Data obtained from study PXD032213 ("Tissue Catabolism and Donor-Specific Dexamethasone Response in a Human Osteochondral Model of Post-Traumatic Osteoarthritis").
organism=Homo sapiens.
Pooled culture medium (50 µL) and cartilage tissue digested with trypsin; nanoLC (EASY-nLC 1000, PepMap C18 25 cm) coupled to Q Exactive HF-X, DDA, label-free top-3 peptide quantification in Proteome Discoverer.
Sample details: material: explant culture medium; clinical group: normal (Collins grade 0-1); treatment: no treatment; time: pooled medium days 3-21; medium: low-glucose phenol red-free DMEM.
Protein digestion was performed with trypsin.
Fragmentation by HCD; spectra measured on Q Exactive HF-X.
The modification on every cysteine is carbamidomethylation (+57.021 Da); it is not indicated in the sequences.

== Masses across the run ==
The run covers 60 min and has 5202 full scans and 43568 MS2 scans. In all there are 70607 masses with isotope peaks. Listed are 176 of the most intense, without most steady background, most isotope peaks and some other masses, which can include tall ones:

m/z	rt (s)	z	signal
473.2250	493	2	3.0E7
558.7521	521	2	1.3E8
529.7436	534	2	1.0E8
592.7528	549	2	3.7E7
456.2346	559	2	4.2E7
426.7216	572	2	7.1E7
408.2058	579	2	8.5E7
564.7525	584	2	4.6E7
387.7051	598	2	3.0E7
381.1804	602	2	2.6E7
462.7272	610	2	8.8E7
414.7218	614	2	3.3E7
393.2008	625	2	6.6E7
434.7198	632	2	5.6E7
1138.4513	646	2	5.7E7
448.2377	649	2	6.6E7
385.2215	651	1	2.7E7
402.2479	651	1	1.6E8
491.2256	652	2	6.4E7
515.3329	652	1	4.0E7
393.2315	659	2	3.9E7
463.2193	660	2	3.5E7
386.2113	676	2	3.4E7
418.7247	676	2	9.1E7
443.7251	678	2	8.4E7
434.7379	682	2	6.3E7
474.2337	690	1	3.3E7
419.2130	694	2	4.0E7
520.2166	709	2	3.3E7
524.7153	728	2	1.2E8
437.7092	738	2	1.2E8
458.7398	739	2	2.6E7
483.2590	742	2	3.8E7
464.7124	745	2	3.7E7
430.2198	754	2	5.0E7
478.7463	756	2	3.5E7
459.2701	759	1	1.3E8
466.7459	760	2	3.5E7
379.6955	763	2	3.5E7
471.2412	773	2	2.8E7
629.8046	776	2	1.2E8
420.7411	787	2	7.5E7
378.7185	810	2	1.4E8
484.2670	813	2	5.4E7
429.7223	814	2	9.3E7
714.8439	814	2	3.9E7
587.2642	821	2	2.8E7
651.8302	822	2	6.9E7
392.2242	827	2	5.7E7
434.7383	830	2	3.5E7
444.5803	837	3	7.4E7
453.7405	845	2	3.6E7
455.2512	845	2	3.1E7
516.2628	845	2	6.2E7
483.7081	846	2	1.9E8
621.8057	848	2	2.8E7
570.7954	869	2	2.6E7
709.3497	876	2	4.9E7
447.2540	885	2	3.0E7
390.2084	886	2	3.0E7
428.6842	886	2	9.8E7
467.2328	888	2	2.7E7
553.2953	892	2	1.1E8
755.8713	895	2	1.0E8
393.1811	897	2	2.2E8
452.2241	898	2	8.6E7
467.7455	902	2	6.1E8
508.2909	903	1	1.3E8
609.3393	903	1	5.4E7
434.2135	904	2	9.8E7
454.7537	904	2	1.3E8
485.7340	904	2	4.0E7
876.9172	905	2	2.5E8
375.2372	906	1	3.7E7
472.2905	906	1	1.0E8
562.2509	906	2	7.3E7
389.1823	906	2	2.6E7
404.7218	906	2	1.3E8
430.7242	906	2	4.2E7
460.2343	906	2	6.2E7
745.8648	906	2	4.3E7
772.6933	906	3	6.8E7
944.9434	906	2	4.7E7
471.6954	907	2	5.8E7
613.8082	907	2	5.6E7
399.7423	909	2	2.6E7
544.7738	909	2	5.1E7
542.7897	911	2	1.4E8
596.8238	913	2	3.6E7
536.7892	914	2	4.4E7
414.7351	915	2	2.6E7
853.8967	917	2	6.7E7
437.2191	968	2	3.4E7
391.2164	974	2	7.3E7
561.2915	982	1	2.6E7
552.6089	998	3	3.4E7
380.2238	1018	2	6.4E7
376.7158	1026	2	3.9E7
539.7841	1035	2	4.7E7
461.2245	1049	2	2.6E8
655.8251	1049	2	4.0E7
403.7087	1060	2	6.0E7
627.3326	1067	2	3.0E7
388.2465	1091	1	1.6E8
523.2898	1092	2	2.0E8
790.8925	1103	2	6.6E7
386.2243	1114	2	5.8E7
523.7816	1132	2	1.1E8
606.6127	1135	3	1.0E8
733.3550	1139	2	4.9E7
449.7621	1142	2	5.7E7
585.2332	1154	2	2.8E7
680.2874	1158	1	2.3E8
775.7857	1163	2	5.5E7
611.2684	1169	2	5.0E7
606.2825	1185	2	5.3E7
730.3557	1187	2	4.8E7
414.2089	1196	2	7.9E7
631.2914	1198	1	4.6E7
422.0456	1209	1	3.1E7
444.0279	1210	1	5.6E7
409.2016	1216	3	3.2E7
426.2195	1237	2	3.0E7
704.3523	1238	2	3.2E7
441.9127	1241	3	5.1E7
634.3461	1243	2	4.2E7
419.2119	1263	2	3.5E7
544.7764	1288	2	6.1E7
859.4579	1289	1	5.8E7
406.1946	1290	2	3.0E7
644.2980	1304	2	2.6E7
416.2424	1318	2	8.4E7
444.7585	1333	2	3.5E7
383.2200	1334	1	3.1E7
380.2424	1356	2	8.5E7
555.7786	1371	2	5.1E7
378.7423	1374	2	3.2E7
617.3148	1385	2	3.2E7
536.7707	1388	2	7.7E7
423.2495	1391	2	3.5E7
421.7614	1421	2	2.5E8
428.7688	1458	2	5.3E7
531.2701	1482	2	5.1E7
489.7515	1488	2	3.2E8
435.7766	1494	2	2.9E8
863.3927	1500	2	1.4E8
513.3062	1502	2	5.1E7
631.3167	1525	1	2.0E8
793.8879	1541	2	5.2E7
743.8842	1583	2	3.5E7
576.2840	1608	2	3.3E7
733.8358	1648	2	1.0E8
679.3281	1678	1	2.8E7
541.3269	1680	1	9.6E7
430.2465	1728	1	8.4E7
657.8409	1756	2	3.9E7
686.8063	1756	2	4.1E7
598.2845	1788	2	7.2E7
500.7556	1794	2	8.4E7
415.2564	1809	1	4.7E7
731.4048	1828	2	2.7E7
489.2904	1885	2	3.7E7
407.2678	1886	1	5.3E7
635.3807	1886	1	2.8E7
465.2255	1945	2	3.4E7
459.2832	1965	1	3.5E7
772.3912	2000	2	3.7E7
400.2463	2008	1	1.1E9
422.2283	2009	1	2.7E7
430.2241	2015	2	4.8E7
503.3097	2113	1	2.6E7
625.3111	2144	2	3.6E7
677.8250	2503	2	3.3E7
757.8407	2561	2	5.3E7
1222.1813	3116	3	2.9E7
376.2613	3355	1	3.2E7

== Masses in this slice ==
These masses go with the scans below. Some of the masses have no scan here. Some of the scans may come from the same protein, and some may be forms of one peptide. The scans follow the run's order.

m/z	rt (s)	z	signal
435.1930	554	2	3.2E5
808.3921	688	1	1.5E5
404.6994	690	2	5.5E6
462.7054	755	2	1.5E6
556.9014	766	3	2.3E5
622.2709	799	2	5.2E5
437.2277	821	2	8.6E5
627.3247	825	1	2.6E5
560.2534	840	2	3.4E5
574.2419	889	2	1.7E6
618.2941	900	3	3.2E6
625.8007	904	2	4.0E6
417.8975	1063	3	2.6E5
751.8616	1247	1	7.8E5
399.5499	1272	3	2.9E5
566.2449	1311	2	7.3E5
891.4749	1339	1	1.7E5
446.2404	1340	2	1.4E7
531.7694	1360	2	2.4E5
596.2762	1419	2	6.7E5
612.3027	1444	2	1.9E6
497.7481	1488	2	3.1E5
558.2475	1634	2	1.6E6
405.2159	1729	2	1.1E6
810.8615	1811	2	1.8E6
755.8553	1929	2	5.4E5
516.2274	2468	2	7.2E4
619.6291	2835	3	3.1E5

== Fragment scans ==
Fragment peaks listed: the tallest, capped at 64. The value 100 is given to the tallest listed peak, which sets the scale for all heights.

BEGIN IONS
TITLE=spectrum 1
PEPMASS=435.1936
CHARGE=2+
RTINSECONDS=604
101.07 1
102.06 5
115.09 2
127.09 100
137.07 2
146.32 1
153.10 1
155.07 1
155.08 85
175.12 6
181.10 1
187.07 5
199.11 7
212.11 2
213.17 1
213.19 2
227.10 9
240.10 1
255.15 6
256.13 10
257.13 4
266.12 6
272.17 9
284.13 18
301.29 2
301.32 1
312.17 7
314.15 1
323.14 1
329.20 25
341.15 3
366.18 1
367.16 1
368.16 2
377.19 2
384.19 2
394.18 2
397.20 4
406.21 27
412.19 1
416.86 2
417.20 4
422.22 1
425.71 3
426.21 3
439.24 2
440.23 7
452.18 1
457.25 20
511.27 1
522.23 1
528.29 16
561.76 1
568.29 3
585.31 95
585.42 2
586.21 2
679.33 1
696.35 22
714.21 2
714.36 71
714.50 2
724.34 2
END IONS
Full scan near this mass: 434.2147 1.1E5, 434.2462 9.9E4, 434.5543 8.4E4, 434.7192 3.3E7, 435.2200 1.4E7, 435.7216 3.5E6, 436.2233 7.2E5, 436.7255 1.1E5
Potential peptides:
1. TDHEDPR (prob. 90%)
Source protein: Cartilage intermediate layer protein 1 (CILP, O75339)
Peak assignments: 175.12 is y1, 272.17 is y2, 255.15 is y2-NH3, 102.06 is Imm-E
Probable second peptide in the scan: GPEGAQGPR, charge 2, m/z 434.72; its peaks: 155.08 is b2, 284.13 is b3, 329.20 is y3, 341.15 is b4, 412.19 is b5, 457.25 is y4, 528.29 is y5, 585.31 is y6, 714.36 is y7

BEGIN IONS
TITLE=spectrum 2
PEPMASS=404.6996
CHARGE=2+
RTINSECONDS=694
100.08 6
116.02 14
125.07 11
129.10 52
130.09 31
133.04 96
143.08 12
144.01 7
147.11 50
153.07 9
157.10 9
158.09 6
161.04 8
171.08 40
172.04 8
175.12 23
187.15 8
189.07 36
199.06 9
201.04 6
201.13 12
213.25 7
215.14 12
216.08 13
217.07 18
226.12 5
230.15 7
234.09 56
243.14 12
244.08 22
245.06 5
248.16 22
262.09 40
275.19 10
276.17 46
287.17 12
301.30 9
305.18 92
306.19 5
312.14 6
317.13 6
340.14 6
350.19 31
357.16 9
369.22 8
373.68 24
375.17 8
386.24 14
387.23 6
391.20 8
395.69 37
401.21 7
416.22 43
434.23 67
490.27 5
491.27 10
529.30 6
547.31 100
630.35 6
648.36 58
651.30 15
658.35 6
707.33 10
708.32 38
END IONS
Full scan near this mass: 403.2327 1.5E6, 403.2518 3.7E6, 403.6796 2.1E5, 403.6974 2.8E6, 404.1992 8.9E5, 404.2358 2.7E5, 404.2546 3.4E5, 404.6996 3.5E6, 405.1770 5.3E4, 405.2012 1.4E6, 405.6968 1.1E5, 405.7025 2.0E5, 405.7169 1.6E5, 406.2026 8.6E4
Potential peptides:
1. CTLEGTK (prob. 99%)
Source protein: SPARC (SPARC, P09486)
Peak assignments: 147.11 is y1, 248.16 is y2, 305.18 is y3, 434.23 is y4, 547.31 is y5, 648.36 is y6, 262.09 is b2, 375.17 is b3, 129.10 is y1-H2O, 130.09 is y1-NH3, 230.15 is y2-H2O, 287.17 is y3-H2O, 416.22 is y4-H2O, 529.30 is y5-H2O, 630.35 is y6-H2O, 244.08 is b2-H2O, 357.16 is b3-H2O, 133.04 is a1, 234.09 is a2, 395.69 is parent-H2O(2+), 187.15 is internal TL-CO, 215.14 is internal TL, 243.14 is internal LE, 401.21 is internal TLEG, 306.19 is y3 M+1
Probable second peptide in the scan: VGCVDTR, charge 2, m/z 403.70; its peaks: 157.10 is b2, 175.12 is y1, 276.17 is y2, 317.13 is b3, 391.20 is y3, 490.27 is y4, 707.33 is y6

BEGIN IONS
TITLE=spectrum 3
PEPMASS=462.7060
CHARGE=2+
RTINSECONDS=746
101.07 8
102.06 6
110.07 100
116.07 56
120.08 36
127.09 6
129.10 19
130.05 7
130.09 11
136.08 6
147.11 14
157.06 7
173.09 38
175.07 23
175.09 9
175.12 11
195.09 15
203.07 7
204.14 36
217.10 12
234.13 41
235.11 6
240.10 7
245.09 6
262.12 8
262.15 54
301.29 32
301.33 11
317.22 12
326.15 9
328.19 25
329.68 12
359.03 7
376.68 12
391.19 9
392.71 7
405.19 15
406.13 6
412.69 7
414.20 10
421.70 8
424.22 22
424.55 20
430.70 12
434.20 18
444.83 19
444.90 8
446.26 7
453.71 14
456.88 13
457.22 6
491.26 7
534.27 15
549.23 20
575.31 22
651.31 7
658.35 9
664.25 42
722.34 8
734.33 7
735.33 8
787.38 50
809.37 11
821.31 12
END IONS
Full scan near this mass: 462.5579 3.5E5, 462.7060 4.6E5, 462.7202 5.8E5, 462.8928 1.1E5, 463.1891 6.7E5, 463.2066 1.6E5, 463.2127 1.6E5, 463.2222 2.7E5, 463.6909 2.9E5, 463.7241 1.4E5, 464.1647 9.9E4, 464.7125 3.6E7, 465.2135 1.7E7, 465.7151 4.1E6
Potential peptides:
1. DSM[+15.9949]EELGK (prob. 99%)
Source protein: Fibroblast growth factor-binding protein 2 (FGFBP2, Q9BYJ0)
Peak assignments: 147.11 is y1, 204.14 is y2, 317.22 is y3, 446.26 is y4, 575.31 is y5, 722.34 is y6, 809.37 is y7, 405.19 is y7(2+), 203.07 is b2, 129.10 is y1-H2O, 130.09 is y1-NH3, 658.35 is y6-CH4SO, 175.07 is a2, 430.70 is parent-CH4SO(2+), 102.06 is Imm-E

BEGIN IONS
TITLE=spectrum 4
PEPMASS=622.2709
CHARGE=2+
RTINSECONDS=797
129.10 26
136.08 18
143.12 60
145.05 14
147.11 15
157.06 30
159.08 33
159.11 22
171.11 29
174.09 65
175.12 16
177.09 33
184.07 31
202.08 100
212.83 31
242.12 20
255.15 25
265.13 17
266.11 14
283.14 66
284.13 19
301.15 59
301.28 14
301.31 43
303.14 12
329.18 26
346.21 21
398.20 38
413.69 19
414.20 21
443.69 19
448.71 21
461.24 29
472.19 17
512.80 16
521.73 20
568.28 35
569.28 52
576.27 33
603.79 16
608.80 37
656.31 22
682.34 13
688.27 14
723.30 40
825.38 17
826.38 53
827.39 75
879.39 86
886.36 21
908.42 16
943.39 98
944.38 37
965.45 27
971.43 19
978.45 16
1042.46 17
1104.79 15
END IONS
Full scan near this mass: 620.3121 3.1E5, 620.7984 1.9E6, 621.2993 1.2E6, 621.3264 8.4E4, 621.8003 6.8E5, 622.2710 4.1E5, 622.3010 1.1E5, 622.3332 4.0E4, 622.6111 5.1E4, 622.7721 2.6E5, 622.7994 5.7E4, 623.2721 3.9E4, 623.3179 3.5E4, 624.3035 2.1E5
Potential peptides:
1. NSVGYM[+15.9949]DDQAK (prob. 99%)
Source protein: Collagen alpha-2(V) chain (COL5A2, P05997)
Peak assignments: 147.11 is y1, 346.21 is y3, 461.24 is y4, 576.27 is y5, 723.30 is y6, 886.36 is y7, 443.69 is y7(2+), 943.39 is y8, 472.19 is y8(2+), 1042.46 is y9, 521.73 is y9(2+), 202.08 is b2, 301.15 is b3, 129.10 is y1-H2O, 329.18 is y3-NH3, 879.39 is y8-CH4SO, 978.45 is y9-CH4SO, 184.07 is b2-H2O, 283.14 is b3-H2O, 284.13 is b3-NH3, 174.09 is a2, 136.08 is Imm-Y

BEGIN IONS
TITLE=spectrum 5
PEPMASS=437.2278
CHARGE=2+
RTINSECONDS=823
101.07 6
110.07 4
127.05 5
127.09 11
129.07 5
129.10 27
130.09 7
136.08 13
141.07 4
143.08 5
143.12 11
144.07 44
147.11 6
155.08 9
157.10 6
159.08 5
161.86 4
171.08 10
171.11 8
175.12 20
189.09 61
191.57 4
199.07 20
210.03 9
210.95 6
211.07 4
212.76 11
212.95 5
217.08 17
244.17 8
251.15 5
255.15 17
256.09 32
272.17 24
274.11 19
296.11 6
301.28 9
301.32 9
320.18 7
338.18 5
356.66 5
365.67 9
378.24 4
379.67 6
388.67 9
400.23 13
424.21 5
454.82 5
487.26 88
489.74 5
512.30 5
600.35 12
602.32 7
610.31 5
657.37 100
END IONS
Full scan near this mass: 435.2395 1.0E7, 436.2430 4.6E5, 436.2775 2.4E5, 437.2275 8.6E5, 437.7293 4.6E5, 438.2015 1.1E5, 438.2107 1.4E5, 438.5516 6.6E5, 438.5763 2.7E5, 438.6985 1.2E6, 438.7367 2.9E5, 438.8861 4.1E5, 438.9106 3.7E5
Potential peptides:
1. DTGLSQPR (prob. 99%)
Source protein: Dentin matrix acidic phosphoprotein 1 (DMP1, Q13316)
Peak assignments: 175.12 is y1, 272.17 is y2, 400.23 is y3, 487.26 is y4, 600.35 is y5, 657.37 is y6, 217.08 is b2, 274.11 is b3, 255.15 is y2-NH3, 199.07 is b2-H2O, 256.09 is b3-H2O, 189.09 is a2, 141.07 is internal TG-H2O, 143.12 is internal GL-CO, 159.08 is internal TG, 171.11 is internal GL, 101.07 is Imm-Q

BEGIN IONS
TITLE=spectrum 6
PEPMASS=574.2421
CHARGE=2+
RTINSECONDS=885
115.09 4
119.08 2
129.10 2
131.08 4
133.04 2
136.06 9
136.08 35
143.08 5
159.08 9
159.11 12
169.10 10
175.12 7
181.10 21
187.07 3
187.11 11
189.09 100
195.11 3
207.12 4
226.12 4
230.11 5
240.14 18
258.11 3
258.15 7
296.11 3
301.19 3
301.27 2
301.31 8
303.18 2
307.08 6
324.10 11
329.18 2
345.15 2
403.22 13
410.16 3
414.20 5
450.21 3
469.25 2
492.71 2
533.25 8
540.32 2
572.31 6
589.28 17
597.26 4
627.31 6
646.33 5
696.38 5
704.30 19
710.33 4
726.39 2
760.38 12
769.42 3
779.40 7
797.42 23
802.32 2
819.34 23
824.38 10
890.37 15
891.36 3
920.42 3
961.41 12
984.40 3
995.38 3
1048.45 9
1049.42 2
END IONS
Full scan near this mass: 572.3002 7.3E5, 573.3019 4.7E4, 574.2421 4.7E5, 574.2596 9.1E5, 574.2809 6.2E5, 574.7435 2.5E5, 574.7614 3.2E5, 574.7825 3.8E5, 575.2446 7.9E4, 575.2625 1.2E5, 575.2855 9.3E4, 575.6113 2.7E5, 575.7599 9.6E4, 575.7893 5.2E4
Potential peptides:
1. YCNLM[+15.9949]M[+15.9949]QR (prob. 99%)
Source protein: Ribonuclease 4 (RNASE4, P34096)
Peak assignments: 175.12 is y1, 303.18 is y2, 450.21 is y3, 597.26 is y4, 710.33 is y5, 824.38 is y6, 984.40 is y7, 492.71 is y7(2+), 324.10 is b2, 533.25 is y4-CH4SO, 646.33 is y5-CH4SO, 760.38 is y6-CH4SO, 920.42 is y7-CH4SO, 296.11 is a2, 133.04 is Imm-C(cam), 136.08 is Imm-Y
Probable second peptide in the scan: VSAADNGEPMR, charge 2, m/z 573.77; its peaks: 187.11 is b2, 258.15 is b3, 329.18 is b4, 403.22 is y3, 589.28 is y5

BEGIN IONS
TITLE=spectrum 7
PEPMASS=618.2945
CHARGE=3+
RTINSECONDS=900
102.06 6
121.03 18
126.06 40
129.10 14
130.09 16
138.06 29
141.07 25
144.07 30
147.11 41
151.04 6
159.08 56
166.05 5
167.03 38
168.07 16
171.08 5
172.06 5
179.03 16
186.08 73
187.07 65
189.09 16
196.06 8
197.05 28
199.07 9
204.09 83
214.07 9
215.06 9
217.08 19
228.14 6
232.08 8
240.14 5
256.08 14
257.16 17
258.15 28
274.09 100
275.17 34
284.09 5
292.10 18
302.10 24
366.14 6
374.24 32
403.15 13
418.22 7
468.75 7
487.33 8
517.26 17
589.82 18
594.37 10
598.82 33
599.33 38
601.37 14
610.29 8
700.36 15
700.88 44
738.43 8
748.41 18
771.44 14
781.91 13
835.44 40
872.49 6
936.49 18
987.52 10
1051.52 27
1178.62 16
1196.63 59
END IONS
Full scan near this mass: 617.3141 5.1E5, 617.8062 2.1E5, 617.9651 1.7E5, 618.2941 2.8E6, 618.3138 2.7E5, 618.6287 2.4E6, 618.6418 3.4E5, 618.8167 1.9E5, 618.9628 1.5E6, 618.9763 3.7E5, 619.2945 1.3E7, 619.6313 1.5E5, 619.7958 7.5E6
Potential peptides:
1. ESLEGSPRPPK with O-linked sugar of composition HexNAc1Hex1NeuAc1 (+656.228 Da) (unlocalised) (prob. 90%)
Source protein: Adipocyte enhancer-binding protein 1 (AEBP1, Q8IUX7)
Peak assignments: 147.11 is y1, 594.37 is y5, 738.43 is y7, 217.08 is b2, 129.10 is y1-H2O, 130.09 is y1-NH3, 199.07 is b2-H2O, 517.26 is b10-NH3(2+), 102.06 is a1, 189.09 is a2, 138.06 is HexNAc fragment oxonium, 144.07 is HexNAc fragment oxonium, 168.07 is HexNAc-2H2O oxonium, 186.08 is HexNAc-H2O oxonium, 204.09 is HexNAc oxonium, 274.09 is NeuAc-H2O oxonium, 292.10 is NeuAc oxonium, 366.14 is HexHexNAc oxonium, 598.82 is Y0(2+), 700.36 is Y1(2+), 1196.63 is Y0, 159.08 is internal EG-CO, 187.07 is internal EG, 599.33 is Y0(2+) M+1

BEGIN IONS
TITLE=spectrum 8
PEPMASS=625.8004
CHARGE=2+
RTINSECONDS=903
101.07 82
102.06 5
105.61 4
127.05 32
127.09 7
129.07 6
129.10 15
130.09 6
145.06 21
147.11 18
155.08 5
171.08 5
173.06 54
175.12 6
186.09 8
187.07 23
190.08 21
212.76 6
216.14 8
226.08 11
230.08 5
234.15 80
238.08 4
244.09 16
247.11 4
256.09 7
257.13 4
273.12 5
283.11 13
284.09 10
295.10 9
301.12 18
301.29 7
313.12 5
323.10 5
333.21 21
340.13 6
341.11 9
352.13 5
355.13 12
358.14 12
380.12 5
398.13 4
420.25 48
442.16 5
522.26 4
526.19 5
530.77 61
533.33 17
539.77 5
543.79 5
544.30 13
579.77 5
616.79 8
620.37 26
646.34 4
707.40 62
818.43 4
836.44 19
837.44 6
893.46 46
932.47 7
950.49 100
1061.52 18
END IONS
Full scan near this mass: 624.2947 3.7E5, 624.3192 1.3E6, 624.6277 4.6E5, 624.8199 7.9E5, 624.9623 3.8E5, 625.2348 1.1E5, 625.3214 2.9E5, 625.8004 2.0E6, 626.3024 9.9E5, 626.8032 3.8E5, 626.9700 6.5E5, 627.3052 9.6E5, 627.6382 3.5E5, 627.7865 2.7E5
Potential peptides:
1. GDQGGESSLSVSK (prob. 99%)
Source protein: Semaphorin-7A (SEMA7A, O75326)
Peak assignments: 147.11 is y1, 234.15 is y2, 333.21 is y3, 420.25 is y4, 533.33 is y5, 620.37 is y6, 707.40 is y7, 836.44 is y8, 893.46 is y9, 950.49 is y10, 539.77 is y11(2+), 173.06 is b2, 301.12 is b3, 358.14 is b4, 129.10 is y1-H2O, 130.09 is y1-NH3, 216.14 is y2-H2O, 818.43 is y8-H2O, 932.47 is y10-H2O, 1061.52 is y11-NH3, 530.77 is y11-H2O(2+), 283.11 is b3-H2O, 284.09 is b3-NH3, 340.13 is b4-H2O, 341.11 is b4-NH3, 398.13 is b5-NH3, 526.19 is b6-H2O, 145.06 is a2, 273.12 is a3, 616.79 is parent-H2O(2+), 186.09 is internal QG, 187.07 is internal GE, 244.09 is internal DQ, 101.07 is Imm-Q, 102.06 is Imm-E, 837.44 is y8 M+1

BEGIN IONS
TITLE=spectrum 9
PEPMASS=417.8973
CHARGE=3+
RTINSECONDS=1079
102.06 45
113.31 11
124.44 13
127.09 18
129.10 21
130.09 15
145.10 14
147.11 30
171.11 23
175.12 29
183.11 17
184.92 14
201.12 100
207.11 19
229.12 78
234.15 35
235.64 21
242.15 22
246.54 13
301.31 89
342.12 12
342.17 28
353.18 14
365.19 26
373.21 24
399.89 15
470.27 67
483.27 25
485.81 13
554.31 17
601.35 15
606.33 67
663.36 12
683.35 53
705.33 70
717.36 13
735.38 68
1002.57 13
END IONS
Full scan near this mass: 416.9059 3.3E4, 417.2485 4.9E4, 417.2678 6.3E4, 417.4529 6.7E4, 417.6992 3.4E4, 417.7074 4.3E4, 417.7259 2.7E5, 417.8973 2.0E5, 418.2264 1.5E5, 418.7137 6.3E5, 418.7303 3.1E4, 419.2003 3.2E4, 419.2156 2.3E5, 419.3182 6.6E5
Potential peptides:
1. RPGTAAEVPPEK (prob. 99%)
Source protein: Adipocyte enhancer-binding protein 1 (AEBP1, Q8IUX7)
Peak assignments: 147.11 is y1, 373.21 is y3, 470.27 is y4, 235.64 is y4(2+), 483.27 is b5, 554.31 is b6, 683.35 is b7, 129.10 is y1-H2O, 130.09 is y1-NH3, 102.06 is Imm-E

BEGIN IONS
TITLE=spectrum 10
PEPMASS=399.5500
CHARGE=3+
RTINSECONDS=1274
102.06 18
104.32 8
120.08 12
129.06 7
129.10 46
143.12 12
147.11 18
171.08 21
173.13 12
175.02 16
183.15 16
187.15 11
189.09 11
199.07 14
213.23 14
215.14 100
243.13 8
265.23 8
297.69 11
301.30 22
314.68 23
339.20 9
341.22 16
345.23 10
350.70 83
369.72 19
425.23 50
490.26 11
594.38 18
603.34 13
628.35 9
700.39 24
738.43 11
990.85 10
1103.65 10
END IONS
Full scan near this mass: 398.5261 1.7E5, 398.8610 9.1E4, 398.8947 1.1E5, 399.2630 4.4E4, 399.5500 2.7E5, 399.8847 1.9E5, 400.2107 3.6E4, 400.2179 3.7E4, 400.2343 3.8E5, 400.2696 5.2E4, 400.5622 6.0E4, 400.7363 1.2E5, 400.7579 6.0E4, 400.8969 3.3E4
Potential peptides:
1. ESLEGSPRPPK (prob. 90%)
Source protein: Adipocyte enhancer-binding protein 1 (AEBP1, Q8IUX7)
Peak assignments: 147.11 is y1, 341.22 is y3, 594.38 is y5, 297.69 is y5(2+), 738.43 is y7, 369.72 is y7(2+), 129.10 is y1-H2O, 425.23 is y8-H2O(2+), 199.07 is b2-H2O, 102.06 is a1, 189.09 is a2

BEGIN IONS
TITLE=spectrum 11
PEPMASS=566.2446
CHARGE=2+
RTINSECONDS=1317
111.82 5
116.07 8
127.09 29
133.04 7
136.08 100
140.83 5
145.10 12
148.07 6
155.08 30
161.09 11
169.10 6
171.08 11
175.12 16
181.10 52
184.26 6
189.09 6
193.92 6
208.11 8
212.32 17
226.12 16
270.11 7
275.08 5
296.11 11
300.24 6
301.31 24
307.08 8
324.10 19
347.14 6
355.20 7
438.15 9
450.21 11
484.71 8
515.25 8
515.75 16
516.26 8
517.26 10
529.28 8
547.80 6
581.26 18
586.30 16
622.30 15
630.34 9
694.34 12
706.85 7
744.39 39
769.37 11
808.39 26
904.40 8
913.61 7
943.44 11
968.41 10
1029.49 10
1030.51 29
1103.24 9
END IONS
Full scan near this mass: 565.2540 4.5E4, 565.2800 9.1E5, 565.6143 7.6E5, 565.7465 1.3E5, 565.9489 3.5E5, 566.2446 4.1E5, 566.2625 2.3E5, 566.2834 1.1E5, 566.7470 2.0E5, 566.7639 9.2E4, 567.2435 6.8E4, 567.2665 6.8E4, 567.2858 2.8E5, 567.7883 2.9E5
Relative to scan 6, this peptide measures about 16.00 Da lighter. The peaks in common include that scan's b2, y1 and y3. Moved by the same mass, divided by the ion's charge: scan 6's y4 to 581.26, y5 to 694.34, y6 to 808.39, y7 to 968.41, y7(2+) to 484.71.
Potential peptides:
1. YCNLMM[+15.9949]QR (prob. 90%)
2. YCNLM[+15.9949]MQR (prob. 10%)
Localization is not certain.
Source protein: Ribonuclease 4 (RNASE4, P34096)
Peak assignments for the first candidate: 175.12 is y1, 450.21 is y3, 581.26 is y4, 694.34 is y5, 808.39 is y6, 968.41 is y7, 484.71 is y7(2+), 324.10 is b2, 438.15 is b3, 517.26 is y4-CH4SO, 630.34 is y5-CH4SO, 744.39 is y6-CH4SO, 904.40 is y7-CH4SO, 296.11 is a2, 133.04 is Imm-C(cam), 136.08 is Imm-Y

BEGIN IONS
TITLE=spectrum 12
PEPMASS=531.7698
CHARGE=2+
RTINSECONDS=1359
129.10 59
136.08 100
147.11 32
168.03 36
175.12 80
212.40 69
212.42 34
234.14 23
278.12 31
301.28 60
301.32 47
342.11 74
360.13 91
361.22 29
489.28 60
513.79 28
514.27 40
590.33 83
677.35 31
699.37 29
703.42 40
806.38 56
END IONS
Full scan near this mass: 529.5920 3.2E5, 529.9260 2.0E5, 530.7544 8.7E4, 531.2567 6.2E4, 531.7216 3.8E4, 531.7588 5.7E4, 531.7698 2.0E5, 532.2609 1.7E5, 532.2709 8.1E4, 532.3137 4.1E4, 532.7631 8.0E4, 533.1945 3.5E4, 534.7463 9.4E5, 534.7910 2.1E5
Potential peptides:
1. [-17.0265]-QTM[+15.9949]LTQSVR (prob. 99%)
Source protein: Cartilage intermediate layer protein 1 (CILP, O75339)
Peak assignments: 175.12 is y1, 361.22 is y3, 489.28 is y4, 590.33 is y5, 703.42 is y6, 360.13 is b3, 342.11 is b3-H2O

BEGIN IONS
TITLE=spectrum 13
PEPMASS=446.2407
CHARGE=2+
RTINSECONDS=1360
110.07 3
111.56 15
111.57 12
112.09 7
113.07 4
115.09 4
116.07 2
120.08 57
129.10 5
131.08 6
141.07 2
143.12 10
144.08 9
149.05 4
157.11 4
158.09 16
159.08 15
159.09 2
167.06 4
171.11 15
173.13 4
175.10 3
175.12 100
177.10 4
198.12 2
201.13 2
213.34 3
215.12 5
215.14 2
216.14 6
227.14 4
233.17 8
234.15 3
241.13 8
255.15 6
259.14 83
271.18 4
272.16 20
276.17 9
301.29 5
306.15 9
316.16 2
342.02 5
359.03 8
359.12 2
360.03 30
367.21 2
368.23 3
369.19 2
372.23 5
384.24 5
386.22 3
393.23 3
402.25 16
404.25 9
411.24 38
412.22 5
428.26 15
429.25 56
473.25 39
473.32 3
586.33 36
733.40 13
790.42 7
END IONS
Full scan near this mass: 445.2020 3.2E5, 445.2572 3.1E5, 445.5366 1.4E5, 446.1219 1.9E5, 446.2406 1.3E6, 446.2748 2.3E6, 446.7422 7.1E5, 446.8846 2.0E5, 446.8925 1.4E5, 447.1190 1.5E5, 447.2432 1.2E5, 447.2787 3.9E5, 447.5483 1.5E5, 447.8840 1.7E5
Potential peptides:
1. TGFLSNPR (prob. 99%)
Source protein: Cartilage intermediate layer protein 1 (CILP, O75339)
Peak assignments: 175.12 is y1, 386.22 is y3, 473.25 is y4, 586.33 is y5, 733.40 is y6, 367.21 is y6(2+), 790.42 is y7, 159.08 is b2, 306.15 is b3, 157.11 is y1-H2O, 158.09 is y1-NH3, 255.15 is y2-NH3, 369.19 is y3-NH3, 141.07 is b2-H2O, 131.08 is a2, 173.13 is internal LS-CO, 201.13 is internal LS, 412.22 is internal LSNP, 112.09 is Imm-R-NH3, 120.08 is Imm-F

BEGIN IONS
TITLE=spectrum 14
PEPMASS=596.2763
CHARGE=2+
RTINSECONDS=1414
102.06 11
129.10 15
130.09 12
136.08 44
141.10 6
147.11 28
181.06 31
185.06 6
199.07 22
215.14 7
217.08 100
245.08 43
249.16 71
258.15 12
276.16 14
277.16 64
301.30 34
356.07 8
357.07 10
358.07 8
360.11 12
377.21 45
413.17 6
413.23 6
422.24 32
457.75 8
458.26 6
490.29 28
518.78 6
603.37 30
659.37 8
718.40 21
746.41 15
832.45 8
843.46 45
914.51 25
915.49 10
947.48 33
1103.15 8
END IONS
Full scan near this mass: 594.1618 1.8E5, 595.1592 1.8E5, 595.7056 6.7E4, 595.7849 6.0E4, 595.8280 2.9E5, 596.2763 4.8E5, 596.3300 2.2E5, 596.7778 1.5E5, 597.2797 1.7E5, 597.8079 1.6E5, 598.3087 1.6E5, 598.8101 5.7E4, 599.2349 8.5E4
Potential peptides:
1. DEDNN[+0.9840]LLTEK (prob. 95%)
Source protein: SPARC (SPARC, P09486)
Peak assignments: 147.11 is y1, 276.16 is y2, 377.21 is y3, 490.29 is y4, 603.37 is y5, 718.40 is y6, 832.45 is y7, 947.48 is y8, 245.08 is b2, 360.11 is b3, 129.10 is y1-H2O, 130.09 is y1-NH3, 258.15 is y2-H2O, 217.08 is a2, 215.14 is internal LT, 102.06 is Imm-E

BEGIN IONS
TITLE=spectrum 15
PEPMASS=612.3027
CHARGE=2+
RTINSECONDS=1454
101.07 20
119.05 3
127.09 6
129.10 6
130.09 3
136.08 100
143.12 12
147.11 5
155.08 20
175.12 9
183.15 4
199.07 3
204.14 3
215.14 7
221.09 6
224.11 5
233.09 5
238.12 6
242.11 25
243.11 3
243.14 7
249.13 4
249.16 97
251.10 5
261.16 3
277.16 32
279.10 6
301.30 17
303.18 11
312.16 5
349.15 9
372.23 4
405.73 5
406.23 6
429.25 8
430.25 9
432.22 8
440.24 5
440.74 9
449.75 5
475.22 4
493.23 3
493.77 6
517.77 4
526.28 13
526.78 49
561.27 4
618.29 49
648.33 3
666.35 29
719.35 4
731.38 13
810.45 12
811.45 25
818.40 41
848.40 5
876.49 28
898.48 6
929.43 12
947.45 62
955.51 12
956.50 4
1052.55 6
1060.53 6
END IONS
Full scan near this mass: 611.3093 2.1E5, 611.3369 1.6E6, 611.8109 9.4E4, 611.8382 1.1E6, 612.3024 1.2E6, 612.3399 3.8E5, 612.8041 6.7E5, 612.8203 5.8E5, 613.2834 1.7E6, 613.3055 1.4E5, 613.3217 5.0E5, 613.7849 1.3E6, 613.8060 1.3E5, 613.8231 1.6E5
Potential peptides:
1. YLESLGEEQR (prob. 99%)
Source protein: Nucleobindin-1 (NUCB1, Q02818)
Peak assignments: 175.12 is y1, 303.18 is y2, 432.22 is y3, 561.27 is y4, 618.29 is y5, 731.38 is y6, 818.40 is y7, 947.45 is y8, 1060.53 is y9, 277.16 is b2, 929.43 is y8-H2O, 475.22 is b4-H2O, 249.16 is a2, 215.14 is internal LE-CO, 243.14 is internal LE, 101.07 is Imm-Q, 136.08 is Imm-Y

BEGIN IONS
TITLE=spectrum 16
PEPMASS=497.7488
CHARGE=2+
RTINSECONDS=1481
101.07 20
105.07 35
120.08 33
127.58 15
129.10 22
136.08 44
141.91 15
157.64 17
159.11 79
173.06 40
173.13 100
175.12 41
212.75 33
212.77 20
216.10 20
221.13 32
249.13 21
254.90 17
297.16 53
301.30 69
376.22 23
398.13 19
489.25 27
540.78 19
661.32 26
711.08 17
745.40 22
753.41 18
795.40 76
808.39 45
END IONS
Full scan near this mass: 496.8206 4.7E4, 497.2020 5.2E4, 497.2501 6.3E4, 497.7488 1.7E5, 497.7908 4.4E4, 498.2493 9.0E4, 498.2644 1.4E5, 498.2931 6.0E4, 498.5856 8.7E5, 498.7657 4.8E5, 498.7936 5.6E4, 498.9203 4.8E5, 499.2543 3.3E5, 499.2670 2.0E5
Potential peptides: none found

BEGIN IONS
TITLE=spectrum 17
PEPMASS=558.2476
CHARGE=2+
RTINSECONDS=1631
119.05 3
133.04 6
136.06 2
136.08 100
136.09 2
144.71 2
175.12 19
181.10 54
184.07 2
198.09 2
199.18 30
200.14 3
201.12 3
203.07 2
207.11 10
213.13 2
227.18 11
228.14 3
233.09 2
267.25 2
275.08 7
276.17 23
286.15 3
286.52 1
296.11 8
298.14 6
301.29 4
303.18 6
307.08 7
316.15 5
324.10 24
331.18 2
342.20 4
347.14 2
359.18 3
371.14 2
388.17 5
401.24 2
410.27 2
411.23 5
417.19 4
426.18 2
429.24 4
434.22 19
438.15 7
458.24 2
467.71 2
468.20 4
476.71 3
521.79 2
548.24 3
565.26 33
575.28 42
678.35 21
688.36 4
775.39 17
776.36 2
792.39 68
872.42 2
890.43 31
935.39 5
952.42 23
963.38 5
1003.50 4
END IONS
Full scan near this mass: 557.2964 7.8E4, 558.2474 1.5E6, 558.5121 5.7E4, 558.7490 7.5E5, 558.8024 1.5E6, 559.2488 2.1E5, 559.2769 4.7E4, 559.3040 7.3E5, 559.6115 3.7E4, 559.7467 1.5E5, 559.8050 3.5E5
Against scan 11, this peptide measures about 15.99 Da lighter. Recurring here: that scan's b2, b3 and y1. Shifted by that mass: that scan's y3 to 434.22, y4 to 565.26, y5 to 678.35, y6 to 792.39, y7 to 952.42.
Potential peptides:
1. YCNLMMQR (prob. 99%)
Source protein: Ribonuclease 4 (RNASE4, P34096)
Peak assignments: 175.12 is y1, 303.18 is y2, 434.22 is y3, 565.26 is y4, 678.35 is y5, 792.39 is y6, 952.42 is y7, 476.71 is y7(2+), 324.10 is b2, 438.15 is b3, 286.15 is y2-NH3, 417.19 is y3-NH3, 548.24 is y4-NH3, 935.39 is y7-NH3, 468.20 is y7-NH3(2+), 296.11 is a2, 200.14 is internal NL-CO, 228.14 is internal NL, 275.08 is internal CN, 359.18 is internal NLM, 388.17 is internal CNL, 133.04 is Imm-C(cam), 136.08 is Imm-Y
Probable second peptide in the scan: LLDSLPSDTR, charge 2, m/z 558.80; its peaks: 227.18 is b2, 276.17 is y2, 342.20 is b3, 429.24 is b4, 575.28 is y5, 775.39 is y7, 890.43 is y8, 1003.50 is y9

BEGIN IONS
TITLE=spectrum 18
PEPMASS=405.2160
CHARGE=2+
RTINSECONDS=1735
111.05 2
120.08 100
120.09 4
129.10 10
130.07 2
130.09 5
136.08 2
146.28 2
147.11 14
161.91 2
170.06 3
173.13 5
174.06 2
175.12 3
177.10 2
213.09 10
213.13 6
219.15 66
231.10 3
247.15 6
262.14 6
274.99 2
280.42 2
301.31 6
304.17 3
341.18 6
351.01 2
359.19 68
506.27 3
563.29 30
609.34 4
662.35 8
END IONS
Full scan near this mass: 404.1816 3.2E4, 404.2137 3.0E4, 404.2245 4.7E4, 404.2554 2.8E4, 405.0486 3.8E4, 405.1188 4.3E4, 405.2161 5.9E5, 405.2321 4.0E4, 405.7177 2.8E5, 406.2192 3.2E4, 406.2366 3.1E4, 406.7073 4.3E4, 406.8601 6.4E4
Potential peptides:
1. FVGFPDK (prob. 99%)
Source protein: Hyaluronan and proteoglycan link protein 1 (HAPLN1, P10915)
Peak assignments: 147.11 is y1, 262.14 is y2, 359.19 is y3, 506.27 is y4, 563.29 is y5, 662.35 is y6, 247.15 is b2, 304.17 is b3, 129.10 is y1-H2O, 130.09 is y1-NH3, 341.18 is y3-H2O, 219.15 is a2, 213.09 is internal PD, 120.08 is Imm-F

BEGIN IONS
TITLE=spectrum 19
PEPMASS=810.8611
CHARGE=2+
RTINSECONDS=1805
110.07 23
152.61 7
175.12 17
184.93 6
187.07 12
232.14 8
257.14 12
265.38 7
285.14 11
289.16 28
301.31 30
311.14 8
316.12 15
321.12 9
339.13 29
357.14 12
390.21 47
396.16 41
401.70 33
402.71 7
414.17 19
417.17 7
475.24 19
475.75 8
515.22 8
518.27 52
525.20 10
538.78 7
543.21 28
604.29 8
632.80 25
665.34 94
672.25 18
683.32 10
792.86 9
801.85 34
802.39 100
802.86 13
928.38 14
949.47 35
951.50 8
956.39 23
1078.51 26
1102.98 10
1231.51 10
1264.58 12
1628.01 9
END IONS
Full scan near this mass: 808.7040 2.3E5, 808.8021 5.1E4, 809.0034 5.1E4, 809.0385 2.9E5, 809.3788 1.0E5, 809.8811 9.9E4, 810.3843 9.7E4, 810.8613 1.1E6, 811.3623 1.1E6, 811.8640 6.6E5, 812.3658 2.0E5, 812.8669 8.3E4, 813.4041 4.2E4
Potential peptides:
1. [-17.0265]-QGSTGEEFHFQTGGR (prob. 99%)
Source protein: Fibroblast growth factor-binding protein 2 (FGFBP2, Q9BYJ0)
Peak assignments: 175.12 is y1, 232.14 is y2, 289.16 is y3, 390.21 is y4, 518.27 is y5, 665.34 is y6, 802.39 is y7, 401.70 is y7(2+), 949.47 is y8, 475.24 is y8(2+), 1078.51 is y9, 604.29 is y10(2+), 1264.58 is y11, 632.80 is y11(2+), 683.32 is y12(2+), 357.14 is b4, 414.17 is b5, 543.21 is b6, 672.25 is b7, 956.39 is b9, 1231.51 is b11, 339.13 is b4-H2O, 396.16 is b5-H2O, 525.20 is b6-H2O, 515.22 is a6, 928.38 is a9, 801.85 is parent-H2O(2+), 187.07 is internal GE, 257.14 is internal FH-CO, 285.14 is internal FH, 316.12 is internal GEE, 417.17 is internal TGEE, 110.07 is Imm-H, 475.75 is y8(2+) M+1

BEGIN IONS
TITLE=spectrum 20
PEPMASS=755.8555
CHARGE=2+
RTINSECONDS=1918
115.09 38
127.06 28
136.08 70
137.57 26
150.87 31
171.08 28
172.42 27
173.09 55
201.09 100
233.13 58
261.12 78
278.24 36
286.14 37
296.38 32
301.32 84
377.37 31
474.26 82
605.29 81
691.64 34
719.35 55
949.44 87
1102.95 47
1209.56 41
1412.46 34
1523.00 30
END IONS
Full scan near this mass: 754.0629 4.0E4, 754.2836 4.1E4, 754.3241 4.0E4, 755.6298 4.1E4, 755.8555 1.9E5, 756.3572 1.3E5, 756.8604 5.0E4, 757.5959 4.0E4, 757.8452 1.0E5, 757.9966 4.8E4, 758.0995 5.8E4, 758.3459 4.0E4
Potential peptides:
1. AETPYMVMNPETK (prob. 90%)
Source protein: Cartilage intermediate layer protein 1 (CILP, O75339)
Peak assignments: 474.26 is y4, 719.35 is y6, 949.44 is y8, 1209.56 is y10, 605.29 is y10(2+), 201.09 is b2, 173.09 is a2, 233.13 is internal PY-CO, 261.12 is internal PY, 136.08 is Imm-Y

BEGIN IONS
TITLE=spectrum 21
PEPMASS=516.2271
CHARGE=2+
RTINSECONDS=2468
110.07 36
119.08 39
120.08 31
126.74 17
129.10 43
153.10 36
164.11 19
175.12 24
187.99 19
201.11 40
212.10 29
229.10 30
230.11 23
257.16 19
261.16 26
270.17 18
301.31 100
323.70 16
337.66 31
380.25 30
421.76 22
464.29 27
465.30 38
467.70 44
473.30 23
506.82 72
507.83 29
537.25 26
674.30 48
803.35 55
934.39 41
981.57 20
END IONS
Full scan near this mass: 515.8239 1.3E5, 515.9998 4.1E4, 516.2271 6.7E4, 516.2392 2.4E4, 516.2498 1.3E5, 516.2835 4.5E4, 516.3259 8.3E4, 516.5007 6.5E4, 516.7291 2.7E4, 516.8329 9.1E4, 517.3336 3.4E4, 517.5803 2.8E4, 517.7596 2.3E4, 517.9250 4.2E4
Potential peptides:
1. PMEHCTTR (prob. 99%)
Source protein: SPARC (SPARC, P09486)
Peak assignments: 175.12 is y1, 537.25 is y4, 674.30 is y5, 337.66 is y5(2+), 803.35 is y6, 934.39 is y7, 467.70 is y7(2+), 229.10 is b2, 201.11 is a2, 110.07 is Imm-H

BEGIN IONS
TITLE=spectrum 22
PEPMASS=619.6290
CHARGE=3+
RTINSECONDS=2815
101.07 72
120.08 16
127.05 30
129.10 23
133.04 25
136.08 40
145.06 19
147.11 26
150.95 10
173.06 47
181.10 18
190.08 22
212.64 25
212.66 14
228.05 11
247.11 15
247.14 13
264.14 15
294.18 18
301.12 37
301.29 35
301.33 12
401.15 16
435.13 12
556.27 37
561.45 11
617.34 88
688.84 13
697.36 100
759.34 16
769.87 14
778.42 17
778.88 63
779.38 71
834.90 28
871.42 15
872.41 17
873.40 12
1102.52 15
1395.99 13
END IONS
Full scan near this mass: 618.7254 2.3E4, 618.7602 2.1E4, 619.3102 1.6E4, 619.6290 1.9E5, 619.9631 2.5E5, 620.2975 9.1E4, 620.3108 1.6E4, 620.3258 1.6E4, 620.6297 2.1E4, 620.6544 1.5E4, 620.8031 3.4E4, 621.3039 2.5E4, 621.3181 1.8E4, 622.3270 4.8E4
Potential peptides:
1. GDQYCGGLLDRPSGSFK (prob. 90%)
Source protein: Procollagen C-endopeptidase enhancer 2 (PCOLCE2, Q9UKZ9)
Peak assignments: 147.11 is y1, 294.18 is y2, 778.42 is y7, 617.34 is y12(2+), 697.36 is y13(2+), 778.88 is y14(2+), 173.06 is b2, 301.12 is b3, 129.10 is y1-H2O, 688.84 is y13-NH3(2+), 769.87 is y14-H2O(2+), 145.06 is a2, 101.07 is Imm-Q, 120.08 is Imm-F, 133.04 is Imm-C(cam), 136.08 is Imm-Y, 779.38 is y14(2+) M+1

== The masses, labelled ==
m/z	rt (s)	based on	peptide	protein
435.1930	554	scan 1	TDHEDPR	CILP
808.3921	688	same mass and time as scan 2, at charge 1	CTLEGTK	SPARC
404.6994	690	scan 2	CTLEGTK	SPARC
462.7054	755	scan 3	DSM[+15.9949]EELGK	FGFBP2
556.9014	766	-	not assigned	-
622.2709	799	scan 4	NSVGYM[+15.9949]DDQAK	COL5A2
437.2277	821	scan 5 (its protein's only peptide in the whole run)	DTGLSQPR	DMP1 (rests on one peptide)
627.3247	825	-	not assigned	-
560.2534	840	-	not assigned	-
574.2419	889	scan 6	YCNLM[+15.9949]M[+15.9949]QR	RNASE4
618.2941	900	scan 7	ESLEGSPRPPK with O-linked sugar of composition HexNAc1Hex1NeuAc1 (+656.228 Da) (unlocalised)	AEBP1
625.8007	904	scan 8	GDQGGESSLSVSK	SEMA7A
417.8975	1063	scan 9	RPGTAAEVPPEK	AEBP1
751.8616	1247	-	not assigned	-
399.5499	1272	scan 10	ESLEGSPRPPK	AEBP1
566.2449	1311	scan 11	YCNLMM[+15.9949]QR (site uncertain)	RNASE4
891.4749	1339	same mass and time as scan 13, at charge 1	TGFLSNPR	CILP
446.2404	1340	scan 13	TGFLSNPR	CILP
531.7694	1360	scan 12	[-17.0265]-QTM[+15.9949]LTQSVR	CILP
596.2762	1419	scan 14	DEDNN[+0.9840]LLTEK	SPARC
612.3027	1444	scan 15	YLESLGEEQR	NUCB1
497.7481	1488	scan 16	not assigned	-
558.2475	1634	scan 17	YCNLMMQR	RNASE4
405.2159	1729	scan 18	FVGFPDK	HAPLN1
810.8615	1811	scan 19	[-17.0265]-QGSTGEEFHFQTGGR	FGFBP2
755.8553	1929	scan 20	AETPYMVMNPETK	CILP
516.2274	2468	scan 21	PMEHCTTR	SPARC
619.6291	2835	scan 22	GDQYCGGLLDRPSGSFK	PCOLCE2

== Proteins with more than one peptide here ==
- Scans 1, 12, 13 and 20: 4 peptides of Cartilage intermediate layer protein 1 (CILP, O75339). These scans cover residues 23-31, 306-318, 784-791 and 862-868 of its 1184 residues.
- Scans 2, 14 and 21: 3 peptides of SPARC (SPARC, P09486). These scans cover residues 130-136, 182-191 and 261-268 of its 303 residues.
- Scans 3 and 19: 2 peptides of Fibroblast growth factor-binding protein 2 (FGFBP2, Q9BYJ0). These scans cover residues 26-40 and 167-174 of its 223 residues.
- Scans 7, 9 and 10: 2 peptides of Adipocyte enhancer-binding protein 1 (AEBP1, Q8IUX7). These scans cover residues 78-89 and 108-118 of its 1158 residues.